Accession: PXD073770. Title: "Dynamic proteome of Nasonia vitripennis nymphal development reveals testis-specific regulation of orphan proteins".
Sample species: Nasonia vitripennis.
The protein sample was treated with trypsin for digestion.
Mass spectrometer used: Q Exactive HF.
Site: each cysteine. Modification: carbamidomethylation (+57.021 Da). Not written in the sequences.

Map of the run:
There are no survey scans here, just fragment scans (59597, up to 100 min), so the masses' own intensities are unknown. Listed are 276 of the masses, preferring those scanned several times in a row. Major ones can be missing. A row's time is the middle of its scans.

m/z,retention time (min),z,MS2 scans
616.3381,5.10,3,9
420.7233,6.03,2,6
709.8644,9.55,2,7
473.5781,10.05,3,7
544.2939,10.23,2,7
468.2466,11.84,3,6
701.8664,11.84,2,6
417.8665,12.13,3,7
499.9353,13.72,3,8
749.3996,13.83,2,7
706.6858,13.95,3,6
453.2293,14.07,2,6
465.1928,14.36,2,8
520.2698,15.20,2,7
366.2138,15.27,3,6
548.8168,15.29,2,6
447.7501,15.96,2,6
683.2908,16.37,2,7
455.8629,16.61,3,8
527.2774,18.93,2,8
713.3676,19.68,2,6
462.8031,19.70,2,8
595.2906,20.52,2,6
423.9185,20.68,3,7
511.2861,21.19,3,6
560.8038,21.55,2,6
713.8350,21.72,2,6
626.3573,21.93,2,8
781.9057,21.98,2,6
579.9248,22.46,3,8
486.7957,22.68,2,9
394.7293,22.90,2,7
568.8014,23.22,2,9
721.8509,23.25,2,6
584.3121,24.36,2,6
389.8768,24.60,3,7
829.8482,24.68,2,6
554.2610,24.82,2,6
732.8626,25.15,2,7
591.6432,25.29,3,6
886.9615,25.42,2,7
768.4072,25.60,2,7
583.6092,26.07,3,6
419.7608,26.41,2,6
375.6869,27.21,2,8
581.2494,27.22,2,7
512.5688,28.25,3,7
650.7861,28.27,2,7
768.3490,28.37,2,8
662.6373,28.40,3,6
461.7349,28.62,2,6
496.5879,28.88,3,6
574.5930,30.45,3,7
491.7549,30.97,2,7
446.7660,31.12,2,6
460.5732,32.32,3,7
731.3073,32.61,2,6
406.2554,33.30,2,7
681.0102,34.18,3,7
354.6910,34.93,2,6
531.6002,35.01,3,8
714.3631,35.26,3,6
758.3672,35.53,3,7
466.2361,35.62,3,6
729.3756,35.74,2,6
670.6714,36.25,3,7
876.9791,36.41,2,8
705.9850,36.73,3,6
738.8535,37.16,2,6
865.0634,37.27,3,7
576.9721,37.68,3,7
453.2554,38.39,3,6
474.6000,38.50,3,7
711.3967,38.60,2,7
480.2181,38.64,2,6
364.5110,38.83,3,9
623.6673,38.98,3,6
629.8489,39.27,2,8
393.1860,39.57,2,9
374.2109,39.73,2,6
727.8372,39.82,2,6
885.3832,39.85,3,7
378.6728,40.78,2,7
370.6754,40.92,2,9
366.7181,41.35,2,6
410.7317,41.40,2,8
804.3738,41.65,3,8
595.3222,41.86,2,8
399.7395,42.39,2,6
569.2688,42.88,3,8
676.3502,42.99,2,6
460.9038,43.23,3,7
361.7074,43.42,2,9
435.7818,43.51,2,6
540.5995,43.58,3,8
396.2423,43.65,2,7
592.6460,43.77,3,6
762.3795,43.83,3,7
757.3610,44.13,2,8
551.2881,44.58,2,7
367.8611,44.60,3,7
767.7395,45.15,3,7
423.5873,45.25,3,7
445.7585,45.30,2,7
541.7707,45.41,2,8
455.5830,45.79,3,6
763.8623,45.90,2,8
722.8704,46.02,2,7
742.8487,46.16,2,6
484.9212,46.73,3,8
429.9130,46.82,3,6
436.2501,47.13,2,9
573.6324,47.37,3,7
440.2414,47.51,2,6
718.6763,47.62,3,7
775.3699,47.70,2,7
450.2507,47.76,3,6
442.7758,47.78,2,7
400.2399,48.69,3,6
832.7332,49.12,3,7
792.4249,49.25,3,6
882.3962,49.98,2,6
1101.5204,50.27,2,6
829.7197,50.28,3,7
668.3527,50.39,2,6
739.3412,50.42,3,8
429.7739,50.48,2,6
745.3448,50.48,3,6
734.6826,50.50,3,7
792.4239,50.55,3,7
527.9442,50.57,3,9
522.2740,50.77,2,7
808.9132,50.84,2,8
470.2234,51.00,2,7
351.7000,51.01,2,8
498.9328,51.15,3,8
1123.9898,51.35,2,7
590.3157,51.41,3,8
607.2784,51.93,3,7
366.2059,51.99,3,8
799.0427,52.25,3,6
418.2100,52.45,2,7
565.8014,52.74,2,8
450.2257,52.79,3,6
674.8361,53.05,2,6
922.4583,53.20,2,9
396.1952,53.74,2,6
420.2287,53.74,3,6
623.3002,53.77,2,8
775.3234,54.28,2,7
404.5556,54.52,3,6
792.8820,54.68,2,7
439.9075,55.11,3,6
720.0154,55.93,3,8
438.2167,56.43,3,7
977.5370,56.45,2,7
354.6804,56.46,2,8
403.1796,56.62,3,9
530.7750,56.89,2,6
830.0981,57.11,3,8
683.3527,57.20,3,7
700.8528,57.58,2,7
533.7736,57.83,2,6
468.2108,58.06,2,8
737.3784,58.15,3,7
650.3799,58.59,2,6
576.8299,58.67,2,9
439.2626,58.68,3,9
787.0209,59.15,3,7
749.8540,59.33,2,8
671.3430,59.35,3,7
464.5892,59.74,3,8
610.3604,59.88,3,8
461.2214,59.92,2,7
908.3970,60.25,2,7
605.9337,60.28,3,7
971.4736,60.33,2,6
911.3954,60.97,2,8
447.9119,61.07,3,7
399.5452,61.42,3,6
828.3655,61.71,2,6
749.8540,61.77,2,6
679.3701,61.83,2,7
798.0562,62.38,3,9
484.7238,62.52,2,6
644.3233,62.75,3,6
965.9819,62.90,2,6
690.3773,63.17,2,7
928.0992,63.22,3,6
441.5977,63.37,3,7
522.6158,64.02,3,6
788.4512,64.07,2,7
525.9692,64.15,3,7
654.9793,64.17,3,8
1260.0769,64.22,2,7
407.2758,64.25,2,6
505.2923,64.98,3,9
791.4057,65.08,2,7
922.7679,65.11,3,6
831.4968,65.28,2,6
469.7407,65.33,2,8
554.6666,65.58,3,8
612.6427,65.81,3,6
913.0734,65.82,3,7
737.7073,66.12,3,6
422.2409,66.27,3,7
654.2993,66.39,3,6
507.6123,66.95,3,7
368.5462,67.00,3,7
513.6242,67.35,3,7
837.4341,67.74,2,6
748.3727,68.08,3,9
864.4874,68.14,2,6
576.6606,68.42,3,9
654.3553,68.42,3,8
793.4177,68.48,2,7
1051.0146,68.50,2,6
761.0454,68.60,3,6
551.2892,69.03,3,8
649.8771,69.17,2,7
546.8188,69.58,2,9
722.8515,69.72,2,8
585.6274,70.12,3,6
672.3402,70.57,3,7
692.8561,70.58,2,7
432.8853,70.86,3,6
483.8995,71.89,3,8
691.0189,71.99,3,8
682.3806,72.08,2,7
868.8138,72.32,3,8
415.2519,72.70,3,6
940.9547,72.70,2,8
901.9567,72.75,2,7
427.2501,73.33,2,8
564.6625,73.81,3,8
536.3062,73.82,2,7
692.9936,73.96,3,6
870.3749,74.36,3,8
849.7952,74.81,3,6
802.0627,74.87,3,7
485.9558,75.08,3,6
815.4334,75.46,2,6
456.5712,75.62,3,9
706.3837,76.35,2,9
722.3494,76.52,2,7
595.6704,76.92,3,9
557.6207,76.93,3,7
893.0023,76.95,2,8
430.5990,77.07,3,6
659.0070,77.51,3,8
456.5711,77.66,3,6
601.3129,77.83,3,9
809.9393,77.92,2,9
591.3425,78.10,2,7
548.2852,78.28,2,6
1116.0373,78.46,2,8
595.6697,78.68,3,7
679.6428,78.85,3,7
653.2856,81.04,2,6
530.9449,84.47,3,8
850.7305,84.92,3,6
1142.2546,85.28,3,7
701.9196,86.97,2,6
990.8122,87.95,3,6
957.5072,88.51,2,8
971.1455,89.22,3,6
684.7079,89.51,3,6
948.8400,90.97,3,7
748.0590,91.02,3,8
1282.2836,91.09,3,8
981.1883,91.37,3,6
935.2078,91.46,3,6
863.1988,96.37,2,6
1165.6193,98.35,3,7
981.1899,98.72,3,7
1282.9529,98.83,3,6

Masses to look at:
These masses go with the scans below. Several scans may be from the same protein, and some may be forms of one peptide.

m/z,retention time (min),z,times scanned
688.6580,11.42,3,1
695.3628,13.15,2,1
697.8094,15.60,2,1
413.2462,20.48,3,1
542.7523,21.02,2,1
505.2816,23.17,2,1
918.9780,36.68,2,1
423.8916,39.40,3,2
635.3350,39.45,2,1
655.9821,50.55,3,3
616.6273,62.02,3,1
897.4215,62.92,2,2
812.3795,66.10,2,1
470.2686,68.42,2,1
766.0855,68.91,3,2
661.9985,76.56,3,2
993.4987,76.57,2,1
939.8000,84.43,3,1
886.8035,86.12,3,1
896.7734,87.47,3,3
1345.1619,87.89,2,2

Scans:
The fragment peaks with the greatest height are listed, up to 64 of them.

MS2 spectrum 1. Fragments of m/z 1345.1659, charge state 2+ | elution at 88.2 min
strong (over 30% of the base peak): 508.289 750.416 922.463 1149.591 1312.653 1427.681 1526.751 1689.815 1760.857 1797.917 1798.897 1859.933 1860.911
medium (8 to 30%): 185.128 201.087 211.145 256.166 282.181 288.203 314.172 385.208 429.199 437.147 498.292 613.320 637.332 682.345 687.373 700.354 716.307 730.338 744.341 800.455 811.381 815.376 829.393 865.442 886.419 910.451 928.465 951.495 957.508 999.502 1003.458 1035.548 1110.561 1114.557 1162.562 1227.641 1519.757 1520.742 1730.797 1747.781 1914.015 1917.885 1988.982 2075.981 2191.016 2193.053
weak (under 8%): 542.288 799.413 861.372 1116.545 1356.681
Interpretation: ALAELDSEVAYVDYNIGDIEGYIR isolated at M+1
Est. probability: 0.99
From: La protein homolog (100121050, A0A7M7IYU5)
What each peak is:
b(2)	185.128
int(AE)	201.087
b(3)	256.166
y(2)	288.203
int(LAE)	314.172
b(4)	385.208
int(AELD)	429.199
b(5)	498.292
y(4)	508.289
b(6)	613.320
y(5)	637.332
b(7)-H2O	682.345
b(7)	700.354
y(6)	750.416
b(8)-H2O	811.381
b(8)	829.393
y(7)	865.442
b(9)-H2O	910.451
y(8)	922.463
b(9)	928.465
b(10)	999.502
y(9)	1035.548
y(10)	1149.591
b(11)	1162.562
y(11)	1312.653
y(12)	1427.681
y(13)	1526.751
y(14)	1689.815
y(15)	1760.857
y(16)	1859.933
y(18)	2075.981
y(19)	2191.016

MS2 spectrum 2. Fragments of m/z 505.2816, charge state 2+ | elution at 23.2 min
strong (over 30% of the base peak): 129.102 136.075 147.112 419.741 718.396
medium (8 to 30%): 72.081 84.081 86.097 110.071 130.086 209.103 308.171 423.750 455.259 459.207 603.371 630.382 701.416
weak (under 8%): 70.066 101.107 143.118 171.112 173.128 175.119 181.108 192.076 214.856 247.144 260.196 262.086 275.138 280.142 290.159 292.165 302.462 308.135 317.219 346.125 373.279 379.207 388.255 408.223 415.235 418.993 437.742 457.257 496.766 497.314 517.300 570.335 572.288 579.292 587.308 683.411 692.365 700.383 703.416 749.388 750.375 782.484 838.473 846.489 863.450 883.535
Interpretation: YKDTELIK
Est. probability: 0.99
From: La protein homolog (100121050, A0A7M7IYU5)
What each peak is:
K-NH3 immonium	84.081
L/I immonium	86.097
K immonium	101.107
y(1)-H2O	129.102
y(1)-NH3	130.086
Y immonium	136.075
y(1)	147.112
y(2)	260.196
b(2)-NH3	275.138
b(2)	292.165
int(DTE)	346.125
y(3)	373.279
y(7)-NH3^2+	415.235
y(7)^2+	423.750
int(DTEL)	459.207
prec-NH3^2+	496.766
y(5)	603.371
y(6)-H2O	700.383
y(6)	718.396
b(6)	750.375
y(7)	846.489
b(7)	863.450
Looks chimeric with: VAHALEAGLK, 2+, precursor 504.80. Ions: b(2) 171.112, b(3) 308.171, y(3) 317.219, b(4) 379.207, y(4) 388.255, y(5) 517.300, y(6) 630.382, y(7) 701.416, b(8) 749.388, y(8) 838.473

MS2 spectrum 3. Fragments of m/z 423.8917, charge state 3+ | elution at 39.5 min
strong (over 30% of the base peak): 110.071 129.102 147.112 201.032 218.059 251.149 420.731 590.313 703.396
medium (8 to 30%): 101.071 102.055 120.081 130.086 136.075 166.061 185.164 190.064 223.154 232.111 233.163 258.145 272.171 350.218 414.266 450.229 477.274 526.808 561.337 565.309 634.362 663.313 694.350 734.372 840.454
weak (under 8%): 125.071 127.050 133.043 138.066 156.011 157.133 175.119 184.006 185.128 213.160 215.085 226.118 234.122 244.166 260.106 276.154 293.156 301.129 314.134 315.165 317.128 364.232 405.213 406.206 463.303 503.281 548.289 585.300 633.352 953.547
Interpretation: GCVLHISNLEK
Est. probability: 0.99
From: La protein homolog (100121050, A0A7M7IYU5)
What each peak is:
E immonium	102.055
H immonium	110.071
y(1)-H2O	129.102
y(1)-NH3	130.086
C(cam) immonium	133.043
y(1)	147.112
int(VL-CO)	185.164
a(2)	190.064
int(VL)	213.160
b(2)	218.059
int(LH-CO)	223.154
int(CV-CO)	232.111
int(LH)	251.149
y(2)-H2O	258.145
int(CV)	260.106
y(2)	276.154
int(ISN)	315.165
b(3)	317.128
int(VLH)	350.218
int(LHI)	364.232
y(7)^2+	420.731
int(VLHI)	463.303
y(8)^2+	477.274
y(4)	503.281
y(9)^2+	526.808
y(5)	590.313
y(6)	703.396
y(7)	840.454
y(8)	953.547

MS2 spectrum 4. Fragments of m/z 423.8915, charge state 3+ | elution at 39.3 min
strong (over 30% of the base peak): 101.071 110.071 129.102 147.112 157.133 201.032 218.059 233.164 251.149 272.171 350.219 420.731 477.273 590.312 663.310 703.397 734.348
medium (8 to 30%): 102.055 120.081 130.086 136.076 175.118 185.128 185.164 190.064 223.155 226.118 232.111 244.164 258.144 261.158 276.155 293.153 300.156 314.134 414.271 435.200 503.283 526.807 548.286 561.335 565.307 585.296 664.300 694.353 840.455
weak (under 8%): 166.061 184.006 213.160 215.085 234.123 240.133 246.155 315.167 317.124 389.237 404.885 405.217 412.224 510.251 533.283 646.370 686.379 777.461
Same precursor as scan 3 and at about the same time. The peaks in common include that scan's y(2), y(4), y(5), y(6), y(7), y(7)^2+, y(8)^2+ and y(9)^2+.
Interpretation: GCVLHISNLEK
Est. probability: 0.99
From: La protein homolog (100121050, A0A7M7IYU5)
What each peak is:
E immonium	102.055
H immonium	110.071
y(1)-H2O	129.102
y(1)-NH3	130.086
y(1)	147.112
a(2)	190.064
b(2)	218.059
y(2)-H2O	258.144
y(2)	276.155
int(ISN)	315.167
b(3)	317.124
int(VLH)	350.219
y(3)	389.237
y(10)^3+	404.885
y(7)^2+	420.731
y(8)^2+	477.273
y(4)	503.283
int(CVLH)	510.251
y(9)^2+	526.807
y(5)	590.312
y(6)	703.397
y(7)	840.455

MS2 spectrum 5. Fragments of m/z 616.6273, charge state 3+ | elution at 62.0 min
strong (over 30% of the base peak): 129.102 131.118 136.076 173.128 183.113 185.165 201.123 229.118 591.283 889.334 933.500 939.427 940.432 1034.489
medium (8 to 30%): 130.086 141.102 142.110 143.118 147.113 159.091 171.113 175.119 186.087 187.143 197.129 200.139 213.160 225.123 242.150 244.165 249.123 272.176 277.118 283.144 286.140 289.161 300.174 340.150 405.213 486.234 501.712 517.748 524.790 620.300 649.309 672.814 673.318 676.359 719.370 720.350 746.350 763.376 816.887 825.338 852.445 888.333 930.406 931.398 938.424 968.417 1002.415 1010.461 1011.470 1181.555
Interpretation: QVEFYFGDVNMQKDK
Est. probability: 0.90
From: La protein homolog (100121050, A0A7M7IYU5)
What each peak is:
y(1)-H2O	129.102
y(1)-NH3	130.086
Y immonium	136.076
y(1)	147.113
a(2)	200.139
b(3)-NH3	340.150
b(4)-H2O	486.234
y(9)^2+	517.748
y(10)^2+	591.283
y(11)^2+	672.814
y(11)^2+ M+1	673.318
y(12)^2+	746.350
y(6)	763.376
b(8)-H2O	968.417
y(9)	1034.489
y(10)	1181.555

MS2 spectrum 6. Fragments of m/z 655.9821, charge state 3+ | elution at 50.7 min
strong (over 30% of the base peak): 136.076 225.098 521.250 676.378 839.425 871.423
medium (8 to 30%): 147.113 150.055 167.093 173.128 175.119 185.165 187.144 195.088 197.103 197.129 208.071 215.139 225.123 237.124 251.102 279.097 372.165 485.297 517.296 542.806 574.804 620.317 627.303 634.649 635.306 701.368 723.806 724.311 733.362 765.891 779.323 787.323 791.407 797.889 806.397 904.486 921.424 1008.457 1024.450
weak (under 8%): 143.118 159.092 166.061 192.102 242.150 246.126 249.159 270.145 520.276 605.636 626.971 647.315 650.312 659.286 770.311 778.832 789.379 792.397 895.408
Interpretation: SHFETTDDVETIIM[Oxidation]RR
Est. probability: 0.90
From: La protein homolog (100121050, A0A7M7IYU5)
What each peak is:
y(1)	175.119
a(2)	197.103
b(2)	225.098
b(3)	372.165
y(8)-CH4SO^2+	485.297
y(8)^2+	517.296
y(9)-CH4SO^2+	542.806
y(9)^2+	574.804
y(15)^3+	626.971
y(15)^3+ M+1	627.303
prec-CH4SO^3+	634.649
prec-NH3^3+	650.312
y(12)-CH4SO^2+	701.368
y(12)^2+	733.362
y(13)-CH4SO^2+	765.891
y(13)-NH3^2+	789.379
y(13)^2+	797.889
y(14)-CH4SO^2+	839.425
y(14)^2+	871.423

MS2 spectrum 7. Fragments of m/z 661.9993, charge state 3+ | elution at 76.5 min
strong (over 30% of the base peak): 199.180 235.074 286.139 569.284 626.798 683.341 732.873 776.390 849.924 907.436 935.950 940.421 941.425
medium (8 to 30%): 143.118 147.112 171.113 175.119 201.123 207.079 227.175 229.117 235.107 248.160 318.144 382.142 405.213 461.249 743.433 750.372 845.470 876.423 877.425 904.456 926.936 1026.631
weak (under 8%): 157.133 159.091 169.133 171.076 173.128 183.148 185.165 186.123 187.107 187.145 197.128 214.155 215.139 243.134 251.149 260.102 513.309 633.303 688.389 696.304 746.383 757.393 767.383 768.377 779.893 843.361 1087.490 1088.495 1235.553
Interpretation: LGDFSVIDSEFSNIRER
Est. probability: 0.99
From: SHSP domain-containing protein (100118750, A0A7M7LVB7)
What each peak is:
a(2)	143.118
b(2)	171.113
y(1)	175.119
int(SV)	187.107
int(ID-CO)	201.123
int(ID)	229.117
int(FS)	235.107
b(3)	286.139
y(7)^2+	461.249
y(9)^2+	569.284
y(10)^2+	626.798
y(11)^2+	683.341
y(12)^2+	732.873
y(6)-NH3	757.393
y(13)-H2O^2+	767.383
y(13)^2+	776.390
y(14)^2+	849.924
y(7)-NH3	904.456
y(15)^2+	907.436
y(16)-H2O^2+	926.936
y(16)^2+	935.950
y(10)-NH3	1235.553
Looks chimeric with: M[Oxidation]SFPFWM[Oxidation]DTK, 2+, precursor 661.28. Ions: y(1) 147.112, b(2) 235.074, y(2) 248.160, b(3) 382.142, y(5) 696.304, y(7) 940.421, y(8) 1087.490

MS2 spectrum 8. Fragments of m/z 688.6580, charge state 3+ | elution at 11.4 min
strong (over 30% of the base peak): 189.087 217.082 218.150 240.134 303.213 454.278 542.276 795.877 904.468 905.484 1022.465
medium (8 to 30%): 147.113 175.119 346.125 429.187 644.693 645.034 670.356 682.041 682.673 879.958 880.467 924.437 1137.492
Interpretation: SEEKPVEKN[Deamidated]GTEETSAEAK
Est. probability: 0.90
From: La protein homolog (100121050, A0A7M7IYU5)
What each peak is:
y(1)	147.113
a(2)	189.087
b(2)	217.082
y(2)	218.150
b(3)	346.125
y(15)^2+	795.877
y(10)	1022.465
y(11)	1137.492

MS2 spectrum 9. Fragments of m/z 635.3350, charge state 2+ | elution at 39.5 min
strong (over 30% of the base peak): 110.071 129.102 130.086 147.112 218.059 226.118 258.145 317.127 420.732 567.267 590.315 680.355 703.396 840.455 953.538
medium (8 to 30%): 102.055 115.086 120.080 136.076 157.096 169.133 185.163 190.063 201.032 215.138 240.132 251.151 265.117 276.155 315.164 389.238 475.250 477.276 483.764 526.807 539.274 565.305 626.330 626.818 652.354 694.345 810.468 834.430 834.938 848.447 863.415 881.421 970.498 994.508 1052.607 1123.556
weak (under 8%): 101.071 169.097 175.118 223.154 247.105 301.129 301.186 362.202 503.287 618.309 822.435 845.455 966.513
Same neutral mass as scan 3, at another charge and at about the same time. The peaks in common include scan 3's y(4), y(5), y(6), y(7), y(7)^2+, y(8), y(8)^2+ and y(9)^2+.
Interpretation: GCVLHISNLEK
Est. probability: 0.99
From: La protein homolog (100121050, A0A7M7IYU5)
What each peak is:
E immonium	102.055
H immonium	110.071
y(1)-H2O	129.102
y(1)-NH3	130.086
y(1)	147.112
a(2)	190.063
b(2)	218.059
int(LH-CO)	223.154
int(LH)	251.151
y(2)-H2O	258.145
y(2)	276.155
int(ISN)	315.164
b(3)	317.127
y(3)	389.238
y(7)^2+	420.732
y(8)^2+	477.276
y(4)	503.287
y(9)^2+	526.807
a(5)	539.274
b(5)	567.267
y(5)	590.315
prec-H2O^2+	626.330
prec-NH3^2+	626.818
a(6)	652.354
b(6)	680.355
y(6)	703.396
y(7)-H2O	822.435
y(7)	840.455
b(8)-H2O	863.415
b(8)	881.421
y(8)	953.538
a(9)	966.513
b(9)	994.508
y(9)	1052.607
b(10)	1123.556

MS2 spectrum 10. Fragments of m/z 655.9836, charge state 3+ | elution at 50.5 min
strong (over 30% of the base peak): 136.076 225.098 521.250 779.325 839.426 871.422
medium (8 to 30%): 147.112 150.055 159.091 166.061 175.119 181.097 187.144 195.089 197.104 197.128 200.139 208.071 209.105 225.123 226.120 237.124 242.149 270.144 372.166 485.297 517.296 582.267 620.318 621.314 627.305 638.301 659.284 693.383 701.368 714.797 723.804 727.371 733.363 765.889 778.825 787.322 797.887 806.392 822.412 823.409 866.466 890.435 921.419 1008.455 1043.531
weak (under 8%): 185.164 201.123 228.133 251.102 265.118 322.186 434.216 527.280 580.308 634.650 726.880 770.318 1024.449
The same precursor as scan 6 and at about the same time. Recurring here: scan 6's b(2), b(3), y(1), y(8)^2+, y(12)^2+, y(13)^2+ and y(14)^2+.
Interpretation: SHFETTDDVETIIM[Oxidation]RR
Est. probability: 0.90
From: La protein homolog (100121050, A0A7M7IYU5)
What each peak is:
y(1)	175.119
a(2)	197.104
b(2)	225.098
b(3)	372.166
y(8)-CH4SO^2+	485.297
y(8)^2+	517.296
prec-CH4SO^3+	634.650
y(12)-CH4SO^2+	701.368
y(12)^2+	733.363
y(13)-CH4SO^2+	765.889
y(13)^2+	797.887
y(14)-CH4SO^2+	839.426
y(14)^2+	871.422

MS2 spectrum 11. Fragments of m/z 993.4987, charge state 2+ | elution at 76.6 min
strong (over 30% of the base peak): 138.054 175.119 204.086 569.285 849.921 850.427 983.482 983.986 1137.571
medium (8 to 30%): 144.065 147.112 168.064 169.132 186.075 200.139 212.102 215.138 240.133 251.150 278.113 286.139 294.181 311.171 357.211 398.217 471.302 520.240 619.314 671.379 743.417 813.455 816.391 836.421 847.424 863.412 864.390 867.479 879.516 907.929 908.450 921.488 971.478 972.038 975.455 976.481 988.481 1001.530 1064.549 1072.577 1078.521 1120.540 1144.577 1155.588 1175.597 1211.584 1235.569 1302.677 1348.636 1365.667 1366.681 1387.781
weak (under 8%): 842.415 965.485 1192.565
Interpretation: LGDFSVIDSEFSNIRER isolated at M+2
Est. probability: 0.85
Other possibilities: none of these (confidence 0.15)
From: SHSP domain-containing protein (100118750, A0A7M7LVB7)
What each peak is:
y(1)	175.119
b(3)	286.139
b(5)	520.240
y(9)^2+	569.285
b(6)	619.314
b(8)	847.424
y(14)^2+	849.921
y(14)^2+ M+1	850.427
y(7)	921.488
prec-H2O^2+	983.482
prec-NH3^2+	983.986
y(9)-NH3	1120.540
y(9)	1137.571
b(11)-H2O	1192.565
y(10)-NH3	1235.569
y(11)-NH3	1348.636
y(11)	1365.667
y(11) M+1	1366.681

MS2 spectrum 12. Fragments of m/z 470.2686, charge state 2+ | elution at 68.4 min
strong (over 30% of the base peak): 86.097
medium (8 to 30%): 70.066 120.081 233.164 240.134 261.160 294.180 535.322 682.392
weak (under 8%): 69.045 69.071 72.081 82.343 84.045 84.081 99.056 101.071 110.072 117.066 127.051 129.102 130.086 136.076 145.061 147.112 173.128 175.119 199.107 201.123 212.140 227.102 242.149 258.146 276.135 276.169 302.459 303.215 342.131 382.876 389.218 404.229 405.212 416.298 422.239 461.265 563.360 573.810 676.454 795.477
Interpretation: GSIFLQFK
Est. probability: 0.99
From: La protein homolog (100121050, A0A7M7IYU5)
What each peak is:
Q-NH3 immonium	84.045
K-NH3 immonium	84.081
L/I immonium	86.097
Q immonium	101.071
a(2)	117.066
F immonium	120.081
b(2)-H2O	127.051
y(1)-H2O	129.102
y(1)-NH3	130.086
b(2)	145.061
y(1)	147.112
int(SI-CO)	173.128
int(SI)	201.123
int(IF-CO)	233.164
b(3)-H2O	240.134
int(LQ)	242.149
b(3)	258.146
int(IF)	261.160
int(QF)	276.135
y(2)-H2O	276.169
y(2)	294.180
int(FLQ)	389.218
y(3)-H2O	404.229
b(4)	405.212
y(3)	422.239
prec-H2O^2+	461.265
y(4)	535.322
y(5)	682.392
y(6)	795.477

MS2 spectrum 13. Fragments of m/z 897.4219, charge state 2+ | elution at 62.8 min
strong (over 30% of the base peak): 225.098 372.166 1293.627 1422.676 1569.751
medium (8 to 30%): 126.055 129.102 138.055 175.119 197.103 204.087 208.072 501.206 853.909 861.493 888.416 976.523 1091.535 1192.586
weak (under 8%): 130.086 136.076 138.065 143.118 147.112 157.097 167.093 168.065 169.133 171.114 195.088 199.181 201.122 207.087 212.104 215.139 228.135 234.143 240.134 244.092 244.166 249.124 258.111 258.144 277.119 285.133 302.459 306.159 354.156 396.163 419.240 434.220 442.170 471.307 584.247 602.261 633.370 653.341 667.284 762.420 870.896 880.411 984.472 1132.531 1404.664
Relative to scan 6, this peptide measures about 172.10 Da lighter. The peaks in common include scan 6's b(2), b(3) and y(1).
Interpretation: SHFETTDDVETIIMR
Est. probability: 0.99
From: La protein homolog (100121050, A0A7M7IYU5)
What each peak is:
y(1)	175.119
a(2)	197.103
b(2)-H2O	207.087
int(TI)	215.139
b(2)	225.098
int(FE-CO)	249.124
int(FE)	277.119
int(HF)	285.133
y(2)	306.159
b(3)-H2O	354.156
b(3)	372.166
y(3)	419.240
b(4)	501.206
b(5)-H2O	584.247
b(5)	602.261
y(5)	633.370
y(6)	762.420
y(14)^2+	853.909
y(7)	861.493
prec-H2O^2+	888.416
y(8)	976.523
y(9)	1091.535
y(10)	1192.586
y(11)	1293.627
y(12)-H2O	1404.664
y(12)	1422.676
y(13)	1569.751

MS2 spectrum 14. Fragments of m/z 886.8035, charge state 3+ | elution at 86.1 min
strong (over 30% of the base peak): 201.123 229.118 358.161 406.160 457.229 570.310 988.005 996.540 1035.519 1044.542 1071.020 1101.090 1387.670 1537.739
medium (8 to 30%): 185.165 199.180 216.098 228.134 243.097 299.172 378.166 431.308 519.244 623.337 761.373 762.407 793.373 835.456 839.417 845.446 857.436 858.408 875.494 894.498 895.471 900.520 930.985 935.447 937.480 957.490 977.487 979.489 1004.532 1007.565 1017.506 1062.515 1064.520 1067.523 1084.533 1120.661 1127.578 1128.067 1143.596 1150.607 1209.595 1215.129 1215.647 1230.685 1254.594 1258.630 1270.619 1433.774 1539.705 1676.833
Interpretation: DIEVILNALEDSDLIEISEDRKK isolated at M+1
Est. probability: 0.99
From: La protein homolog (100121050, A0A7M7IYU5)
What each peak is:
a(2)	201.123
int(LN)	228.134
b(2)	229.118
int(LNA)	299.172
b(3)	358.161
y(3)	431.308
b(4)	457.229
b(5)	570.310
y(6)	762.407
y(7)	875.494
y(15)^2+	895.471
y(16)^2+	930.985
y(17)-NH3^2+	979.489
y(17)^2+	988.005
y(8)	1004.532
y(18)-H2O^2+	1035.519
y(18)^2+	1044.542
y(19)^2+	1101.090
y(20)^2+	1150.607
y(21)^2+	1215.129
y(10)	1230.685
y(14)	1676.833

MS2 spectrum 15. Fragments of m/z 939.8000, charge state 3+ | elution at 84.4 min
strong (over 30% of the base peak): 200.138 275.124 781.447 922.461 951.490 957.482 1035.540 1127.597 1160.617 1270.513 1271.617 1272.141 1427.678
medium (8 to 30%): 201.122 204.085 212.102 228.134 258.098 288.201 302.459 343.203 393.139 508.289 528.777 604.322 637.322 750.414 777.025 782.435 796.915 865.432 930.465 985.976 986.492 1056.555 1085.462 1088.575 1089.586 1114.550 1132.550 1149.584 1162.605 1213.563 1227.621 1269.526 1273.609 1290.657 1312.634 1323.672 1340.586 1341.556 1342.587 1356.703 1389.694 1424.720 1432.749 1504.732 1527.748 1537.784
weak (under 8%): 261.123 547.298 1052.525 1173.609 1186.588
Interpretation: KALAELDSEVAYVDYNIGDIEGYIR isolated at M+1
Est. probability: 0.99
From: La protein homolog (100121050, A0A7M7IYU5)
What each peak is:
b(2)	200.138
int(NI)	228.134
y(2)	288.201
int(DYN)	393.139
y(4)	508.289
b(10)^2+	528.777
y(5)	637.322
y(6)	750.414
y(7)	865.432
y(8)	922.461
y(16)^2+	930.465
b(9)	957.482
y(17)-H2O^2+	985.976
y(9)	1035.540
b(10)	1056.555
b(11)	1127.597
y(10)-NH3	1132.550
y(10)	1149.584
b(12)-NH3	1273.609
b(12)	1290.657
y(11)	1312.634
b(13)	1389.694
y(12)	1427.678
b(14)	1504.732

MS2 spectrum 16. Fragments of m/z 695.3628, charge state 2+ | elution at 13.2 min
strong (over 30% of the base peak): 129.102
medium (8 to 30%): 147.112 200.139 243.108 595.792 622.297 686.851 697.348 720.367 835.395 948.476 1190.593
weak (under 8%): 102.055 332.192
Interpretation: AKNQLDKMENAK
Est. probability: 0.99
From: La protein homolog (100121050, A0A7M7IYU5)
What each peak is:
E immonium	102.055
y(1)-H2O	129.102
y(1)	147.112
b(2)	200.139
int(NQ)	243.108
y(3)	332.192
y(10)^2+	595.792
b(11)^2+	622.297
prec-NH3^2+	686.851
y(6)	720.367
y(7)	835.395
y(8)	948.476
y(10)	1190.593

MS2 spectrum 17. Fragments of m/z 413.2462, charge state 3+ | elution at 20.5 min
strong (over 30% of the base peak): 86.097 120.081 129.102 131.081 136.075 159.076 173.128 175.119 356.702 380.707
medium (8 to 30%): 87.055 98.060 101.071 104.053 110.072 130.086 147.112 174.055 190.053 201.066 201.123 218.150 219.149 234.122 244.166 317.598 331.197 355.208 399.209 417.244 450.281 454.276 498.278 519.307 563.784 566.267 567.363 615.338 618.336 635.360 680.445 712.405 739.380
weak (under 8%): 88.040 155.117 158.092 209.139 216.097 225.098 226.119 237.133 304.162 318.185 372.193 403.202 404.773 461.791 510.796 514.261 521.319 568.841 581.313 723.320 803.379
Interpretation: TVDNKLLVHAK
Est. probability: 0.99
From: SHSP domain-containing protein (100118750, A0A7M7LVB7)
What each peak is:
L/I immonium	86.097
N immonium	87.055
D immonium	88.040
H immonium	110.072
y(1)-H2O	129.102
y(1)-NH3	130.086
y(1)	147.112
a(2)	173.128
b(2)	201.123
y(2)	218.150
y(3)	355.208
y(7)^2+	404.773
y(4)	454.276
y(8)^2+	461.791
b(9)^2+	510.796
y(9)^2+	519.307
y(5)	567.363
y(10)^2+	568.841
y(6)	680.445

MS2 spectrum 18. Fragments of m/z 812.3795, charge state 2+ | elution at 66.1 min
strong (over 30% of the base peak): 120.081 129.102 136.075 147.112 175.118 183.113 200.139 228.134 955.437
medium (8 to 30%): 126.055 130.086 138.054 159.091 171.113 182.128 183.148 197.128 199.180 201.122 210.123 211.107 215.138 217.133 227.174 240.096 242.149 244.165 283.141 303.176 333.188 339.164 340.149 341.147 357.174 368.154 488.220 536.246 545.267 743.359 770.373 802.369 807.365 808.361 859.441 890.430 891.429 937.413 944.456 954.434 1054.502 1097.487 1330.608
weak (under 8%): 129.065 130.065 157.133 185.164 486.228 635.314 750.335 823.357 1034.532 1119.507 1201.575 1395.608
Interpretation: QVEFYFGDVNM[Oxidation]QK isolated at M+3
Est. probability: 0.99
From: La protein homolog (100121050, A0A7M7IYU5)
What each peak is:
F immonium	120.081
y(1)-H2O	129.102
y(1)-NH3	130.086
Y immonium	136.075
y(1)	147.112
a(2)	200.139
b(2)-H2O	210.123
b(2)-NH3	211.107
b(2)	228.134
b(3)-H2O	339.164
b(3)-NH3	340.149
b(3)	357.174
b(4)-H2O	486.228
y(4)	536.246
y(5)	635.314
y(6)	750.335
prec-NH3^2+	802.369
y(7)	807.365
y(7) M+1	808.361
y(8)-CH4SO	890.430
y(8)-CH4SO M+1	891.429
y(8)-NH3	937.413
y(8)	954.434
y(8) M+1	955.437

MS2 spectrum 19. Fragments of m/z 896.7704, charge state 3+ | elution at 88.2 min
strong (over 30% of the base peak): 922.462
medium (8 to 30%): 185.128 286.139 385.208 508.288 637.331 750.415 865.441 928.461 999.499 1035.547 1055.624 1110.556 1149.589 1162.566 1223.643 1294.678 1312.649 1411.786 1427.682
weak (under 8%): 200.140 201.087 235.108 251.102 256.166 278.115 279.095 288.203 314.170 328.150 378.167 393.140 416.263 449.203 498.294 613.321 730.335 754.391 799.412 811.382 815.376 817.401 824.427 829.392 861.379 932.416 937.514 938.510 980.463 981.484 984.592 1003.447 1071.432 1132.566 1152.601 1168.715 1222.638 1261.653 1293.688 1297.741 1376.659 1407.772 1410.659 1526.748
Interpretation: ALAELDSEVAYVDYNIGDIEGYIR
Est. probability: 0.99
From: La protein homolog (100121050, A0A7M7IYU5)
What each peak is:
b(2)	185.128
int(AE)	201.087
int(AY)	235.108
int(DY-CO)	251.102
b(3)	256.166
int(YN)	278.115
int(DY)	279.095
int(IGD)	286.139
y(2)	288.203
int(LAE)	314.170
int(YVD)	378.167
b(4)	385.208
int(DYN)	393.140
int(AYVD)	449.203
b(5)	498.294
y(4)	508.288
b(6)	613.321
y(5)	637.331
y(6)	750.415
b(8)-H2O	811.382
b(8)	829.392
y(7)	865.441
y(8)	922.462
b(9)	928.461
b(10)-H2O	981.484
b(10)	999.499
y(9)	1035.547
y(10)-NH3	1132.566
y(10)	1149.589
b(11)	1162.566
y(11)	1312.649
b(13)	1376.659
y(12)-NH3	1410.659
y(12)	1427.682
y(13)	1526.748

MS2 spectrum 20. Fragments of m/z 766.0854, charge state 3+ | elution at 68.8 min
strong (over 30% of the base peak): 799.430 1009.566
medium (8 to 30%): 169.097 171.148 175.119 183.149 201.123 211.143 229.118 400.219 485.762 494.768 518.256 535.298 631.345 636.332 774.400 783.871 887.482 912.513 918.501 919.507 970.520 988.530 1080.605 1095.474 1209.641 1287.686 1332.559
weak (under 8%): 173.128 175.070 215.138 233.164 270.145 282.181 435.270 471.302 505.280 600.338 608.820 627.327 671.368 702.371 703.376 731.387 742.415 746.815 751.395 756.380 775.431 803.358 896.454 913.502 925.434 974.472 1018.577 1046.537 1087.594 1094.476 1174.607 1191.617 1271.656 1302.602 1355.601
Interpretation: SSLSKDGVLTVEAPLPALGQGEK
Est. probability: 0.99
From: SHSP domain-containing protein (100118750, A0A7M7LVB7)
What each peak is:
int(AP)	169.097
int(SL-CO)	173.128
b(2)	175.070
int(PL-CO)	183.149
int(SL)	201.123
int(PL)	211.143
int(LT)	215.138
int(VE)	229.118
b(3)-H2O	270.145
int(APL)	282.181
y(8)^2+	400.219
b(10)-H2O^2+	485.762
b(10)^2+	494.768
y(10)^2+	505.280
y(5)	518.256
b(11)-H2O^2+	535.298
b(12)^2+	608.820
y(6)	631.345
y(7)	702.371
b(8)-H2O	756.380
b(8)	774.400
y(8)	799.430
b(9)	887.482
y(9)	912.513
b(19)^2+	918.501
b(10)-H2O	970.520
b(10)	988.530
y(10)	1009.566
y(11)	1080.605
b(11)	1087.594
y(12)	1209.641
b(13)	1287.686

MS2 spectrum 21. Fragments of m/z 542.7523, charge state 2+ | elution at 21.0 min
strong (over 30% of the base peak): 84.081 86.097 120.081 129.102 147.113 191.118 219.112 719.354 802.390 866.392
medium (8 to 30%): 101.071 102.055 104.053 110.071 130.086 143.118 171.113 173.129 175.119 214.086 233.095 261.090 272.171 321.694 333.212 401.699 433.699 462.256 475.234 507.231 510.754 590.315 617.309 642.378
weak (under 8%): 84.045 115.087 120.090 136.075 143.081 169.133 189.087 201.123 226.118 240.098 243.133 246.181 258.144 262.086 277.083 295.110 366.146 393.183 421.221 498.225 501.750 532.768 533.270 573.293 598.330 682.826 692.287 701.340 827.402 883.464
Interpretation: AFM[Oxidation]EQESVK
Est. probability: 0.99
From: La protein homolog (100121050, A0A7M7IYU5)
What each peak is:
E-H2O immonium	84.045
K-NH3 immonium	84.081
Q immonium	101.071
E immonium	102.055
M immonium	104.053
F immonium	120.081
y(1)-H2O	129.102
y(1)-NH3	130.086
y(1)	147.113
a(2)	191.118
b(2)	219.112
y(2)	246.181
int(M[Oxidation]E)	277.083
int(FM[Oxidation])	295.110
y(3)	333.212
b(3)	366.146
y(7)-CH4SO^2+	401.699
y(7)^2+	433.699
y(4)	462.256
y(8)-CH4SO^2+	475.234
y(8)-H2O^2+	498.225
y(8)^2+	507.231
prec-CH4SO^2+	510.754
y(5)-NH3	573.293
y(5)	590.315
y(6)-H2O	701.340
y(6)	719.354
y(7)-CH4SO	802.390
y(7)	866.392

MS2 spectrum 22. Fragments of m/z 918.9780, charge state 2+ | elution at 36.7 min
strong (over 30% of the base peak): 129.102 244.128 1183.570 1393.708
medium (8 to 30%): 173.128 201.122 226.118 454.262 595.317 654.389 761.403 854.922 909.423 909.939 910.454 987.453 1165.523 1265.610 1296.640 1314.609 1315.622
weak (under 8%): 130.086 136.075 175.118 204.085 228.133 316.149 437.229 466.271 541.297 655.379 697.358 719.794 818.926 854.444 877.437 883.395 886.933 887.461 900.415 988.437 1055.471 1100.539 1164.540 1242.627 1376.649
Interpretation: SLDKPLPVYNDEYRK
Est. probability: 0.99
From: La protein homolog (100121050, A0A7M7IYU5)
What each peak is:
y(1)-H2O	129.102
y(1)-NH3	130.086
Y immonium	136.075
a(2)	173.128
b(2)	201.122
int(DK)	244.128
b(3)	316.149
int(LDKP)	454.262
y(3)	466.271
b(5)	541.297
y(4)	595.317
b(6)	654.389
y(11)^2+	697.358
y(12)^2+	761.403
y(13)^2+	818.926
prec-NH3^2+	910.454
y(7)	987.453
y(9)	1183.570
b(11)	1242.627
y(10)	1296.640
y(11)	1393.708

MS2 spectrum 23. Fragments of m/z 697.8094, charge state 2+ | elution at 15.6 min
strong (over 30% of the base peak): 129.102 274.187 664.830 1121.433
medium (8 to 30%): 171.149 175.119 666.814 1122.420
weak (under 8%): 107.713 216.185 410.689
Interpretation: unidentified

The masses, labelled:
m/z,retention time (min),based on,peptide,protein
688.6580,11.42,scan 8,SEEKPVEKN[Deamidated]GTEETSAEAK,La protein homolog (A0A7M7IYU5)
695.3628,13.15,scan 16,AKNQLDKMENAK,La protein homolog (A0A7M7IYU5)
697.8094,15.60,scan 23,unknown,-
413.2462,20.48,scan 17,TVDNKLLVHAK,SHSP domain-containing protein (A0A7M7LVB7)
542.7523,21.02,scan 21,AFM[Oxidation]EQESVK,La protein homolog (A0A7M7IYU5)
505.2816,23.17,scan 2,YKDTELIK,La protein homolog (A0A7M7IYU5)
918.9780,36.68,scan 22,SLDKPLPVYNDEYRK,La protein homolog (A0A7M7IYU5)
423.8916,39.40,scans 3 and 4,GCVLHISNLEK,La protein homolog (A0A7M7IYU5)
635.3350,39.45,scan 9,GCVLHISNLEK,La protein homolog (A0A7M7IYU5)
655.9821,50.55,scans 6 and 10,SHFETTDDVETIIM[Oxidation]RR,La protein homolog (A0A7M7IYU5)
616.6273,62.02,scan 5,QVEFYFGDVNMQKDK,La protein homolog (A0A7M7IYU5)
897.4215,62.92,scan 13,SHFETTDDVETIIMR,La protein homolog (A0A7M7IYU5)
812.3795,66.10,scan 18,QVEFYFGDVNM[Oxidation]QK isolated at M+3,La protein homolog (A0A7M7IYU5)
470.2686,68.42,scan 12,GSIFLQFK,La protein homolog (A0A7M7IYU5)
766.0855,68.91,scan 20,SSLSKDGVLTVEAPLPALGQGEK,SHSP domain-containing protein (A0A7M7LVB7)
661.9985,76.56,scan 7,LGDFSVIDSEFSNIRER,SHSP domain-containing protein (A0A7M7LVB7)
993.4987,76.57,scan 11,LGDFSVIDSEFSNIRER isolated at M+2,SHSP domain-containing protein (A0A7M7LVB7)
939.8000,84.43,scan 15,KALAELDSEVAYVDYNIGDIEGYIR isolated at M+1,La protein homolog (A0A7M7IYU5)
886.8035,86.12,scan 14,DIEVILNALEDSDLIEISEDRKK isolated at M+1,La protein homolog (A0A7M7IYU5)
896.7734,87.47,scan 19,ALAELDSEVAYVDYNIGDIEGYIR,La protein homolog (A0A7M7IYU5)
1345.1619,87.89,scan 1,ALAELDSEVAYVDYNIGDIEGYIR isolated at M+1,La protein homolog (A0A7M7IYU5)

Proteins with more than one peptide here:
- Scans 1, 2, 3, 4, 5, 6, 8, 9, 10, 12, 13, 14, 15, 16, 18, 19, 21 and 22: 14 peptides of La protein homolog (100121050, A0A7M7IYU5). These scans cover residues 42-60, 74-88, 118-140, 144-158, 181-196, 207-214, 221-237, 259-270, 286-296 and 305-329 of its 414 residues.
- Scans 7, 11, 17 and 20: 3 peptides of SHSP domain-containing protein (100118750, A0A7M7LVB7). These scans cover residues 14-30, 160-170 and 201-223 of its 230 residues.